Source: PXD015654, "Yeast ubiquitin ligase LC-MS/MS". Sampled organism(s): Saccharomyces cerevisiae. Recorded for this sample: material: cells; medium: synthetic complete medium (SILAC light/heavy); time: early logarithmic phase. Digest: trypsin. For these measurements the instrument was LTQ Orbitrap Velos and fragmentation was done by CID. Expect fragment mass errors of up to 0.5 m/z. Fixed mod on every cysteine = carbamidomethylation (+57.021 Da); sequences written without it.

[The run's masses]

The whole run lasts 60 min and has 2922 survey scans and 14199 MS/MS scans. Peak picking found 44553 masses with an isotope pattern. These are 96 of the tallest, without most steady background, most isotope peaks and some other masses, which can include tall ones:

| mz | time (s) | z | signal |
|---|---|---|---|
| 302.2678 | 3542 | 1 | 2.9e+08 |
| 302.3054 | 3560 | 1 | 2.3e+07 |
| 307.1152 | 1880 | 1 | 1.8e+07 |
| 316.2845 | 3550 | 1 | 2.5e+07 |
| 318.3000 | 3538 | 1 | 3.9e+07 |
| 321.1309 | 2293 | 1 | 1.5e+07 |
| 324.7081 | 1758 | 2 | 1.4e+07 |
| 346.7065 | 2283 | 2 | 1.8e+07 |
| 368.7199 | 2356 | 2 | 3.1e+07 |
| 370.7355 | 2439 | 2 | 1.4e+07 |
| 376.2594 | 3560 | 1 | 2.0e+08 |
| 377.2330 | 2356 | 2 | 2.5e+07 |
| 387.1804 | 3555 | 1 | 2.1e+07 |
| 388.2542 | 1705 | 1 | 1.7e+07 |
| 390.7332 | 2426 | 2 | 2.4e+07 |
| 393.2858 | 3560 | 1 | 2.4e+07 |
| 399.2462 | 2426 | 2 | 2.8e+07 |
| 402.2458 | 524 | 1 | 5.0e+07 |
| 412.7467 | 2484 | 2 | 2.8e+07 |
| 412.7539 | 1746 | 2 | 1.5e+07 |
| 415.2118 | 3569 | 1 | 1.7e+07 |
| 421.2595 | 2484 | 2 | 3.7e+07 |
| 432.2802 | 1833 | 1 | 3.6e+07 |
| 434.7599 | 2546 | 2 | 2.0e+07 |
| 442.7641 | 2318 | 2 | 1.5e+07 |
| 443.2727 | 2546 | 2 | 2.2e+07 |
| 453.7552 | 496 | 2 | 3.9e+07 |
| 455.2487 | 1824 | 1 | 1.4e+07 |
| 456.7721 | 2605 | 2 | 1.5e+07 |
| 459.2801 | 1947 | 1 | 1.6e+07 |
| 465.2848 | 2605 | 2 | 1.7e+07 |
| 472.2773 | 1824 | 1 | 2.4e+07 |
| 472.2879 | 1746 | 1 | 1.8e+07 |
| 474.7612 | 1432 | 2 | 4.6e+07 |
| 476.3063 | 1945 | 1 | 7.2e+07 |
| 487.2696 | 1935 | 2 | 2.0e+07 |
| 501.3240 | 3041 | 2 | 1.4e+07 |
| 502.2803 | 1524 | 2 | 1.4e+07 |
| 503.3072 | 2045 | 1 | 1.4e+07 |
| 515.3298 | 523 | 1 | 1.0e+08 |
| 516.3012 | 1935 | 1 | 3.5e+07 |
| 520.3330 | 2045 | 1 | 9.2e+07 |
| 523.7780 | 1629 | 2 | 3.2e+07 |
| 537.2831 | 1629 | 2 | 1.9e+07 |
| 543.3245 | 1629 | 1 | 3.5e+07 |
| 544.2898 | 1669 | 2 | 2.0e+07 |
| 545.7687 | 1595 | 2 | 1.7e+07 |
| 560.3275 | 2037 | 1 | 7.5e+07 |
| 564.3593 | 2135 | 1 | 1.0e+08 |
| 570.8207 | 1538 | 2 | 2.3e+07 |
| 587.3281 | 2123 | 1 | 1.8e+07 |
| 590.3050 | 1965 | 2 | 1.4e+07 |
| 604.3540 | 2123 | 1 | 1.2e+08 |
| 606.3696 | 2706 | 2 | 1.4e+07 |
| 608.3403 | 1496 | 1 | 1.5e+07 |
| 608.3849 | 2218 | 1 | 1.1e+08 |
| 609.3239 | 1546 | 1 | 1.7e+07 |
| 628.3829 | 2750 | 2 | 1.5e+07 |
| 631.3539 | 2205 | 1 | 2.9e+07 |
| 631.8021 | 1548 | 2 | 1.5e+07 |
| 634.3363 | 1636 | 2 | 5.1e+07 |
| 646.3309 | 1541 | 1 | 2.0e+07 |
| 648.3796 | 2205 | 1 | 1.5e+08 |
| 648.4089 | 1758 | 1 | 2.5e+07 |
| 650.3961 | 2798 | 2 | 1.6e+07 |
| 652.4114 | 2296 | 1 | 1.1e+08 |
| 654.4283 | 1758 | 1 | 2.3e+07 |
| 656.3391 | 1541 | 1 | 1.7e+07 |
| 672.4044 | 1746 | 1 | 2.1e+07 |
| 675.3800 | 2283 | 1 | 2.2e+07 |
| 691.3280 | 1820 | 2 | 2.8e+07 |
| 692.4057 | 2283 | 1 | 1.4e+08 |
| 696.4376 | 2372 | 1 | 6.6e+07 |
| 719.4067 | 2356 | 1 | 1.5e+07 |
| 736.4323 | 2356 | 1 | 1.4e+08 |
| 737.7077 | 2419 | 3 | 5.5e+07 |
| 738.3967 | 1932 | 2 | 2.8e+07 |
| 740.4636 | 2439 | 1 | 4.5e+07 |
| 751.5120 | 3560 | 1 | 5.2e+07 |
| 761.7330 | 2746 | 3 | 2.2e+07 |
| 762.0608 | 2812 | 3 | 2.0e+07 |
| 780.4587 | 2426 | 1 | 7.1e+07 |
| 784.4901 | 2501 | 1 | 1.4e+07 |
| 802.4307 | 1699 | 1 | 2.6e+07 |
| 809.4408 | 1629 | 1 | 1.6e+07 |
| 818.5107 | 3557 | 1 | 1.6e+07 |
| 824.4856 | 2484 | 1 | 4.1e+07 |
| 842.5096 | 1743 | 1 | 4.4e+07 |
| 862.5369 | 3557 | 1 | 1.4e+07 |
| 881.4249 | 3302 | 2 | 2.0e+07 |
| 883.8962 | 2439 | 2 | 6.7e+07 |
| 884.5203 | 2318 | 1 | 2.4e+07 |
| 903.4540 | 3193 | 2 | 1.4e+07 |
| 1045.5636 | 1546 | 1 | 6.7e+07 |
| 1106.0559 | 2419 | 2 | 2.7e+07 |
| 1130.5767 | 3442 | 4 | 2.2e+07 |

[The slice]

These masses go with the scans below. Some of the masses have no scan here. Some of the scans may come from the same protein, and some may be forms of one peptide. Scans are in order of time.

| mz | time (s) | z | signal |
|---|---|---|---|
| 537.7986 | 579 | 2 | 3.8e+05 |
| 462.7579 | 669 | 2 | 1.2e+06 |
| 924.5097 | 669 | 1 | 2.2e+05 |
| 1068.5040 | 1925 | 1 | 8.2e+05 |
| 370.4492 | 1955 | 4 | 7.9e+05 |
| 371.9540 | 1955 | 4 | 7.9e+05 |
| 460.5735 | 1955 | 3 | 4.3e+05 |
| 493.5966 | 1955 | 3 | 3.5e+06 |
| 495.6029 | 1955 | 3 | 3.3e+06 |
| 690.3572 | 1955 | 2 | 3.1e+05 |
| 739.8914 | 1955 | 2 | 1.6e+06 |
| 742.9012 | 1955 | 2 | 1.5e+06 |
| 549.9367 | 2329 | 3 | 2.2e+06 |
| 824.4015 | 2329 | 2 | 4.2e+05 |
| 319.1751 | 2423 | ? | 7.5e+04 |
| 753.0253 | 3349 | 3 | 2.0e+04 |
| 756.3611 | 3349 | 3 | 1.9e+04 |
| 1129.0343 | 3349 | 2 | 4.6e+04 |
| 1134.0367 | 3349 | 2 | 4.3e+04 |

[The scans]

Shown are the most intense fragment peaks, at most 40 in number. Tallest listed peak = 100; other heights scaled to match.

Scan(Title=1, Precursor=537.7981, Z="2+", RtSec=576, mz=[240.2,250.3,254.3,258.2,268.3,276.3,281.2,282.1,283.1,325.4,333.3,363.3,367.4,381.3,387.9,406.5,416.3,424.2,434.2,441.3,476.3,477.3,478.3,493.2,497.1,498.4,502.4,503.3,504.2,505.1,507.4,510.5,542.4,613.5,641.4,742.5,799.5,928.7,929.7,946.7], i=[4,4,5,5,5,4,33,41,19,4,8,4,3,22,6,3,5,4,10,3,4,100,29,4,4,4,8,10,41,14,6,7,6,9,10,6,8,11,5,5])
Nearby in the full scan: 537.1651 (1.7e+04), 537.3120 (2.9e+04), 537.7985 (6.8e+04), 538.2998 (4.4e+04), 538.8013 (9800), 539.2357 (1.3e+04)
Ions assigned: y(2) = 276.3 | y(3) = 333.3 | y(4) = 434.2 | b(5) = 441.3 | b(6) = 542.4 | b(7) = 641.4 | b(8) = 742.5 | b(9) = 799.5 | b(10) = 928.7 | y(4)-H2O = 416.3 | b(3)-NH3 = 254.3 | b(5)-NH3 = 424.2 | a(7) = 613.5 | b(10) isotope = 929.7
Candidates, best first:
* RGGVATVTGEK - good

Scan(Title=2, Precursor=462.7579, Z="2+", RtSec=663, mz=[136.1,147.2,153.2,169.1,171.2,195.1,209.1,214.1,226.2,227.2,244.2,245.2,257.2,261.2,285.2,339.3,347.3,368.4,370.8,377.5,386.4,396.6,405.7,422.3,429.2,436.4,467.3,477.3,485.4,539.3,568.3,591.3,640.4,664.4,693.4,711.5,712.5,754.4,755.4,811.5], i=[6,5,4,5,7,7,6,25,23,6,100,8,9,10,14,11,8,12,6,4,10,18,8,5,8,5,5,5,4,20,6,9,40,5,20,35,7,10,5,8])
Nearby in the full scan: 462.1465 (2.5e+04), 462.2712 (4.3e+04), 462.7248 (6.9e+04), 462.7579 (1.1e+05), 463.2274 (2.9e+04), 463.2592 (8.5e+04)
Ions assigned: y(1) = 153.2 | y(3) = 339.3 | y(5) = 539.3 | y(6) = 640.4 | y(7) = 711.5 | y(8) 2+ = 405.7 | b(3) = 214.1 | b(4) = 285.2 | b(5) = 386.4 | b(6) = 485.4 | y(1)-NH3 = 136.1 | y(4)-H2O = 422.3 | y(5)-H2O 2+ = 261.2 | y(7)-H2O = 693.4 | y(7)-H2O 2+ = 347.3 | b(6)-H2O = 467.3 | b(7)-H2O = 568.3 | b(9)-H2O = 754.4 | a(4) = 257.2 | y(7) isotope = 712.5
Candidates, best first:
* GGVATVTGEK(+6) - firm

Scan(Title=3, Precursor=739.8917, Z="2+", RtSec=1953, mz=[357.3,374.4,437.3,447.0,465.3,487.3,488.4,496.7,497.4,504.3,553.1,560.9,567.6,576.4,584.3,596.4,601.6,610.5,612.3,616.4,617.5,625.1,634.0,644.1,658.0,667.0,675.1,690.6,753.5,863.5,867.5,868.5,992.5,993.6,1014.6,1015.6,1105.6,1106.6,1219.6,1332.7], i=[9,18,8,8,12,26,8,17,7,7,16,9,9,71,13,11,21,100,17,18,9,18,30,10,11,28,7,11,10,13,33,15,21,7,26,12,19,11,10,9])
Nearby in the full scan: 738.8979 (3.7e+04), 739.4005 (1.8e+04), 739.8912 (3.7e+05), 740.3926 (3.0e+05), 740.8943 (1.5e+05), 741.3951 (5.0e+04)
Ions assigned: y(3) = 374.4 | y(4) = 487.3 | y(5) = 616.4 | y(6) = 753.5 | y(7) = 867.5 | y(8) = 1014.6 | y(9) 2+ = 576.4 | y(10) 2+ = 634.0 | y(11) 2+ = 690.6 | b(4) = 465.3 | b(5) = 612.3 | b(7) = 863.5 | b(8) = 992.5 | b(9) = 1105.6 | b(10) = 1219.6 | b(10) 2+ = 610.5 | b(11) = 1332.7 | b(11) 2+ = 667.0 | y(3)-NH3 = 357.3 | y(10)-H2O 2+ = 625.1 | a(4) = 437.3 | a(5) = 584.3 | y(4) isotope = 488.4 | y(5) isotope = 617.5 | y(7) isotope = 868.5 | b(8) isotope = 993.6 | y(8) isotope = 1015.6 | b(9) isotope = 1106.6
Candidates, best first:
* VLDHFNHEINIK - firm

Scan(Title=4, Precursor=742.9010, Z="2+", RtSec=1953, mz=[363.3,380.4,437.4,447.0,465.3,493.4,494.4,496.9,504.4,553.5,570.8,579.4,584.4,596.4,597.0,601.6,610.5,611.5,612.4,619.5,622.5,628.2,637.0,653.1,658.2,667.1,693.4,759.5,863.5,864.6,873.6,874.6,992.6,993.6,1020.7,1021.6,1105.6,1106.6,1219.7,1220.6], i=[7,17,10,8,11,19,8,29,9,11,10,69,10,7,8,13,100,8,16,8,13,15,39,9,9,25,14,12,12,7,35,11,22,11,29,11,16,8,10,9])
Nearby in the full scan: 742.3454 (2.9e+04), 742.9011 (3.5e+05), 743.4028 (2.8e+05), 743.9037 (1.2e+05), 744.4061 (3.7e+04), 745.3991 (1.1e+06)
Against scan 3, this peptide measures about 6.02 Da heavier. Recurring here: that scan's b(4), b(5), b(7), b(8), b(9), b(10), b(10) 2+ and b(11) 2+. Shifted by that mass: scan 3's y(3) to 380.4, y(4) to 493.4, y(5) to 622.5, y(6) to 759.5, y(7) to 873.6.
Ions assigned: y(3) = 380.4 | y(4) = 493.4 | y(5) = 622.5 | y(6) = 759.5 | y(7) = 873.6 | y(8) = 1020.7 | y(9) 2+ = 579.4 | y(10) 2+ = 637.0 | y(11) 2+ = 693.4 | b(4) = 465.3 | b(5) = 612.4 | b(7) = 863.5 | b(8) = 992.6 | b(8) 2+ = 496.9 | b(9) = 1105.6 | b(9) 2+ = 553.5 | b(10) = 1219.7 | b(10) 2+ = 610.5 | b(11) 2+ = 667.1 | y(3)-NH3 = 363.3 | a(5) = 584.4 | a(4) or y(7) 2+ = 437.4 | y(4) isotope = 494.4 | b(7) isotope = 864.6 | y(7) isotope = 874.6 | b(8) isotope = 993.6 | y(8) isotope = 1021.6 | b(9) isotope = 1106.6 | b(10) isotope = 1220.6
Candidates, best first:
* VLDHFNHEINIK(+6) - firm

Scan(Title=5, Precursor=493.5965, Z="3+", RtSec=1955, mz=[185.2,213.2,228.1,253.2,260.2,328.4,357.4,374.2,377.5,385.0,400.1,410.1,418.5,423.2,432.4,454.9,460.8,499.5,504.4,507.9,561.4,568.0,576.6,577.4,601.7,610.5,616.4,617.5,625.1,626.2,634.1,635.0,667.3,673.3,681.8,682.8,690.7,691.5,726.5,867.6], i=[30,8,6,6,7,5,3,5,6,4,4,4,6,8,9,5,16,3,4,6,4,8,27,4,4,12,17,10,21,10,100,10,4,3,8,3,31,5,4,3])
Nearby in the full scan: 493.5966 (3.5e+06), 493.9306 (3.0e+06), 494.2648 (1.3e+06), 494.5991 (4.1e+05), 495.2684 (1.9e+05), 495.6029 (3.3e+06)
Same neutral mass as scan 3, in a different charge state and at about the same time. Shared peaks include scan 3's b(10) 2+, y(3), y(5), y(7), y(9) 2+, y(10) 2+ and y(11) 2+.
Ions assigned: y(2) = 260.2 | y(3) = 374.2 | y(5) = 616.4 | y(6) 2+ = 377.5 | y(7) = 867.6 | y(8) 2+ = 507.9 | y(9) 2+ = 576.6 | y(10) 2+ = 634.1 | y(11) 2+ = 690.7 | y(11) 3+ = 460.8 | b(2) = 213.2 | b(6) = 726.5 | b(7) 2+ = 432.4 | b(10) 2+ = 610.5 | a(2) = 185.2 | y(10)-H2O 2+ or y(10)-NH3 2+ = 625.1 | y(11)-NH3 2+ or y(11)-H2O 2+ = 681.8
Candidates, best first:
* VLDHFNHEINIK - firm

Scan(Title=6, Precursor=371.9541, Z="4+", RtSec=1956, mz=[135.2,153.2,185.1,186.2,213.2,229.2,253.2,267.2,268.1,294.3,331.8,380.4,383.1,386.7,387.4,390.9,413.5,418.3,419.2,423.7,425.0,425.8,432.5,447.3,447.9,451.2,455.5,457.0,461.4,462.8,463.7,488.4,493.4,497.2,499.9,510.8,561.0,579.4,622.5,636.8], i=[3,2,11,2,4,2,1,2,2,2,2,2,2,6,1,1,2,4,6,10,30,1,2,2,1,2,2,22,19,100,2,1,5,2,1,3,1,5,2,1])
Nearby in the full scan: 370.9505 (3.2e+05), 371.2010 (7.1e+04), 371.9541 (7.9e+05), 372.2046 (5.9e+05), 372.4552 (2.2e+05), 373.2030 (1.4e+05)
Against scan 5, the neutral mass is about 6.02 Da heavier. Shared peaks include scan 5's b(2) and b(7) 2+. Moved by the same mass, divided by the ion's charge: that scan's y(8) 2+ to 510.8, y(9) 2+ to 579.4, y(11) 3+ to 462.8.
Ions assigned: y(4) = 493.4 | y(8) 2+ = 510.8 | y(9) 2+ = 579.4 | y(9) 3+ = 386.7 | y(10) 3+ = 425.0 | y(11) 3+ = 462.8 | b(2) = 213.2 | b(7) 2+ = 432.5 | y(1)-H2O = 135.2 | b(4)-H2O = 447.3 | a(2) = 185.1 | b(7)-H2O 2+ or b(7)-NH3 2+ = 423.7 | y(11)-H2O 3+ or y(11)-NH3 3+ = 457.0
Candidates, best first:
* VLDHFNHEINIK(+6) - firm

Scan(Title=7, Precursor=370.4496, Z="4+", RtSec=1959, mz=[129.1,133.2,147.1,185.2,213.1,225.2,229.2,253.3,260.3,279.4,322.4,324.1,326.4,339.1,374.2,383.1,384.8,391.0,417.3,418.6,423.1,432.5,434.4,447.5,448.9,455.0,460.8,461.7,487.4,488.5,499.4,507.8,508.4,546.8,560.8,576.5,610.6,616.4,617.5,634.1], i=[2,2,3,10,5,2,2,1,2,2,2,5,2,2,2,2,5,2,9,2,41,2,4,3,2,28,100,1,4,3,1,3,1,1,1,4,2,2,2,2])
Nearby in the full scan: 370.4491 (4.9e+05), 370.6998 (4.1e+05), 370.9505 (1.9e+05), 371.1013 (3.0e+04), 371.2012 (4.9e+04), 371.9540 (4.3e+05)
The same neutral mass as scan 3, in a different charge state and at about the same time. The peaks in common include that scan's y(3), y(4), y(5) and y(9) 2+.
Ions assigned: y(1) = 147.1 | y(3) = 374.2 | y(4) = 487.4 | y(5) = 616.4 | y(7) 2+ = 434.4 | y(8) 2+ = 507.8 | y(9) 2+ = 576.5 | y(11) 3+ = 460.8 | b(2) = 213.1 | b(7) 2+ = 432.5 | a(2) = 185.2 | y(10)-NH3 3+ or y(10)-H2O 3+ = 417.3 | y(10) 3+ or b(7)-H2O 2+ = 423.1 | y(11)-H2O 3+ or y(11)-NH3 3+ = 455.0
Candidates, best first:
* VLDHFNHEINIK - firm

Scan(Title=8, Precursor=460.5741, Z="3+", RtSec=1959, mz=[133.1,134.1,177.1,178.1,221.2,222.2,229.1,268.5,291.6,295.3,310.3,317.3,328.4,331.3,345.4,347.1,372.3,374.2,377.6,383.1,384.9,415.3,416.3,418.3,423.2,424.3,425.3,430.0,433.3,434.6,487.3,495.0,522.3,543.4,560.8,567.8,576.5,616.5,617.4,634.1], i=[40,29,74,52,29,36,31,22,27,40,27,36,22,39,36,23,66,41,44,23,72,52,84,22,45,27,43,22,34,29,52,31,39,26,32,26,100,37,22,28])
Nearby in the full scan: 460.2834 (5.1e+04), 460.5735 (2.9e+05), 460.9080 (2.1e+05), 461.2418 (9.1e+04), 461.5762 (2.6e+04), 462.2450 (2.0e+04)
Against scan 5, the neutral mass is about 99.07 Da lighter. The two peak together, so the shorter may have broken off the longer in the ion source. The peaks in common include that scan's y(3), y(5), y(6) 2+, y(9) 2+ and y(10) 2+. Shifted by that mass, divided by the ion's charge: scan 5's b(7) 2+ to 383.1 (b(6) 2+ here), b(10) 2+ to 560.8 (b(9) 2+ here).
Ions assigned: y(3) = 374.2 | y(4) = 487.3 | y(5) = 616.5 | y(6) 2+ = 377.6 | y(9) 2+ = 576.5 | y(9) 3+ = 384.9 | y(10) 2+ = 634.1 | y(10) 3+ = 423.2 | b(2) = 229.1 | b(6) 2+ = 383.1 | b(9) 2+ = 560.8
Candidates, best first:
* LDHFNHEINIK - firm

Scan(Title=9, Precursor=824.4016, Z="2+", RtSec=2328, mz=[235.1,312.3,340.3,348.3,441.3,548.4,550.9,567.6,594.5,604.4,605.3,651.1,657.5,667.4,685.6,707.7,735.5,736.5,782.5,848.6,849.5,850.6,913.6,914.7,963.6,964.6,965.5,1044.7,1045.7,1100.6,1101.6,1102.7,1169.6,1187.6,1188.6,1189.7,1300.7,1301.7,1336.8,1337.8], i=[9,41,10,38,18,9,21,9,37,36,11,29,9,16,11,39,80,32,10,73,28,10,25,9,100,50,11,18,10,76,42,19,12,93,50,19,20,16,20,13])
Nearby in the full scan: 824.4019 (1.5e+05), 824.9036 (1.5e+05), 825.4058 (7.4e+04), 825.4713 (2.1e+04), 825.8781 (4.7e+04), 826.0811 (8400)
Ions assigned: y(2) = 312.3 | y(3) = 441.3 | y(4) = 604.4 | y(5) = 735.5 | y(6) = 848.6 | y(7) = 963.6 | y(8) = 1100.6 | y(8) 2+ = 550.9 | y(9) = 1187.6 | y(9) 2+ = 594.5 | y(10) = 1300.7 | y(10) 2+ = 651.1 | y(11) 2+ = 707.7 | b(2) = 235.1 | b(3) = 348.3 | b(5) = 548.4 | b(6) = 685.6 | b(8) = 913.6 | b(9) = 1044.7 | b(11) = 1336.8 | y(9)-H2O = 1169.6 | b(6)-H2O = 667.4 | b(7)-H2O = 782.5 | a(6) = 657.5 | y(4) isotope = 605.3 | y(5) isotope = 736.5 | y(6) isotope = 849.5 | b(8) isotope = 914.7 | y(7) isotope = 964.6 | b(9) isotope = 1045.7 | y(8) isotope = 1101.6 | y(9) isotope = 1188.6 | y(10) isotope = 1301.7 | b(11) isotope = 1337.8
Candidates, best first:
* SFLLSHDIMYEHR - firm

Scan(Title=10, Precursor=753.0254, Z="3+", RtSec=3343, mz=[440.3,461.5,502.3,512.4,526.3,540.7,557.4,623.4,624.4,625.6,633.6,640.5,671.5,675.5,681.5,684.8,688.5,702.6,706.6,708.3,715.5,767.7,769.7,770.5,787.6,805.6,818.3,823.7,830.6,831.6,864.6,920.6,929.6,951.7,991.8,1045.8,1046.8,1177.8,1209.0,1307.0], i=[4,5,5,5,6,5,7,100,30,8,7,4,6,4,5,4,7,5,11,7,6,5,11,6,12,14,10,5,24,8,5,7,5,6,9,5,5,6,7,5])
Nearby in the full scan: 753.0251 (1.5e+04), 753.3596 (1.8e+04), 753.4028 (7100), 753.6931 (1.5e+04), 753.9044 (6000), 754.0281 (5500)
Ions assigned: y(4) = 526.3 | y(5) = 623.4 | y(7) = 864.6 | y(8) = 951.7 | b(6) = 706.6 | b(7) = 805.6 | b(8) = 920.6 | b(10) = 1177.8 | b(14) 2+ = 818.3 | b(5)-H2O = 557.4 | b(7)-H2O = 787.6 | y(16) 2+ or b(17) 2+ = 991.8 | y(5) isotope = 624.4
Candidates, best first:
* TSSWLMVDAWESLQPSYTR - firm

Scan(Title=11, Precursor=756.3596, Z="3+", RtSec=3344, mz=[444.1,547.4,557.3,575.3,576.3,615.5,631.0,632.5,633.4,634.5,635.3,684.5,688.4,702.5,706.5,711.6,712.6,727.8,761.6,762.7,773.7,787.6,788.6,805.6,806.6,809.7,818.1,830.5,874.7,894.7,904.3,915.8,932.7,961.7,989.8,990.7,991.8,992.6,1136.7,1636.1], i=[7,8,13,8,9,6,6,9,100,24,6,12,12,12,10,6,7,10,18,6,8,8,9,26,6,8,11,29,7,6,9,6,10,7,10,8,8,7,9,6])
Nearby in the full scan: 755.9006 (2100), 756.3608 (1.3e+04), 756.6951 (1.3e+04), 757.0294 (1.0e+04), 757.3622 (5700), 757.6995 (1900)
Relative to scan 10, the neutral mass is about 10.00 Da heavier. The peaks in common include scan 10's b(6), b(7) and b(14) 2+. Moved by the same mass: scan 10's y(5) to 633.4, y(7) to 874.7, y(8) to 961.7.
Ions assigned: y(5) = 633.4 | y(6) = 761.6 | y(7) = 874.7 | y(8) = 961.7 | b(5) = 575.3 | b(6) = 706.5 | b(7) = 805.6 | b(14) 2+ = 818.1 | y(5)-H2O = 615.5 | y(15)-H2O 2+ = 894.7 | b(5)-H2O = 557.3 | b(7)-H2O = 787.6 | b(7)-NH3 = 788.6 | a(5) = 547.4 | b(6)-H2O or b(12)-H2O 2+ = 688.4 | y(5) isotope = 634.5 | y(6) isotope = 762.7 | b(7) isotope = 806.6
Candidates, best first:
* TSSWLMVDAWESLQPSYTR(+10) - good

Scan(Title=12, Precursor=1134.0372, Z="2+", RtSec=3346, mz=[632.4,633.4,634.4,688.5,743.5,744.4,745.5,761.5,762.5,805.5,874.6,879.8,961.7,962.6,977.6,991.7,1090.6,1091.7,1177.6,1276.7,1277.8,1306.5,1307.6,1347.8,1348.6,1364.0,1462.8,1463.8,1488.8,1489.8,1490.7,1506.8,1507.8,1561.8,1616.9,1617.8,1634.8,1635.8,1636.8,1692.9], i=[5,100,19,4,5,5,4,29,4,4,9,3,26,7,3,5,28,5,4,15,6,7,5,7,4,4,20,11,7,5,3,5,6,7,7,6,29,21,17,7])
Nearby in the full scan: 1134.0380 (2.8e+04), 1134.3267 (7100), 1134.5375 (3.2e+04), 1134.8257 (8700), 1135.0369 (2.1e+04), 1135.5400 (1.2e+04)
Same neutral mass as scan 11, at another charge and at about the same time. Recurring here: that scan's b(7), y(5), y(6), y(7) and y(8).
Ions assigned: y(5) = 633.4 | y(6) = 761.5 | y(7) = 874.6 | y(8) = 961.7 | y(9) = 1090.6 | y(10) = 1276.7 | y(11) = 1347.8 | y(12) = 1462.8 | y(13) = 1561.8 | y(14) = 1692.9 | b(7) = 805.5 | b(10) = 1177.6 | b(11) = 1306.5 | b(13) = 1506.8 | b(14) = 1634.8 | y(6)-H2O = 743.5 | y(6)-NH3 = 744.4 | b(6)-H2O = 688.5 | b(13)-H2O = 1488.8 | b(14)-H2O = 1616.9 | y(5) isotope = 634.4 | y(6) isotope = 762.5 | y(8) isotope = 962.6 | y(9) isotope = 1091.7 | y(10) isotope = 1277.8 | b(11) isotope = 1307.6 | y(11) isotope = 1348.6 | y(12) isotope = 1463.8 | b(13) isotope = 1507.8 | b(14) isotope = 1635.8
Candidates, best first:
* TSSWLMVDAWESLQPSYTR(+10) - firm

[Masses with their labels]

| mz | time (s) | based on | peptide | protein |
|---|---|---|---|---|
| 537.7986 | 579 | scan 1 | RGGVATVTGEK | NMA1 |
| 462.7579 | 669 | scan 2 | GGVATVTGEK(+6) | NMA1 |
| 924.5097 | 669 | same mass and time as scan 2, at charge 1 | GGVATVTGEK(+6) | NMA1 |
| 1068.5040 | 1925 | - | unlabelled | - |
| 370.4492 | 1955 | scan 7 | VLDHFNHEINIK | NMA1 (or a close relative) |
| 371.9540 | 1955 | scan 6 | VLDHFNHEINIK(+6) | NMA1 (or a close relative) |
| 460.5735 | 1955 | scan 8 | LDHFNHEINIK | NMA1 (or a close relative) |
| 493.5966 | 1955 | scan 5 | VLDHFNHEINIK | NMA1 (or a close relative) |
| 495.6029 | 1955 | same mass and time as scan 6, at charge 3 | VLDHFNHEINIK(+6) | NMA1 (or a close relative) |
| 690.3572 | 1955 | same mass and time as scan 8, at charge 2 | LDHFNHEINIK | NMA1 (or a close relative) |
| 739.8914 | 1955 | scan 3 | VLDHFNHEINIK | NMA1 (or a close relative) |
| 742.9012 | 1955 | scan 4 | VLDHFNHEINIK(+6) | NMA1 (or a close relative) |
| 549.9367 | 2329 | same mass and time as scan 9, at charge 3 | SFLLSHDIMYEHR | NMA1 (or a close relative) |
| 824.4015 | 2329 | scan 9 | SFLLSHDIMYEHR | NMA1 (or a close relative) |
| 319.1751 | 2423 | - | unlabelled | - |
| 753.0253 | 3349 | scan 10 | TSSWLMVDAWESLQPSYTR | NMA1 |
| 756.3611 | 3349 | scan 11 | TSSWLMVDAWESLQPSYTR(+10) | NMA1 |
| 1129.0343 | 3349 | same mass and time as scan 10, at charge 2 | TSSWLMVDAWESLQPSYTR | NMA1 |
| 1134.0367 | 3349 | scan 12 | TSSWLMVDAWESLQPSYTR(+10) | NMA1 |

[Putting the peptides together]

- Scans 1, 2, 3, 4, 5, 6, 7, 8, 9, 10, 11 and 12: 6 peptides of Nicotinamide/nicotinic acid mononucleotide adenylyltransferase 1 (NMA1, Q06178). These scans cover residues 234-252, 256-278 and 327-339 of its 401 residues. 3 of the peptides could also come from a close relative.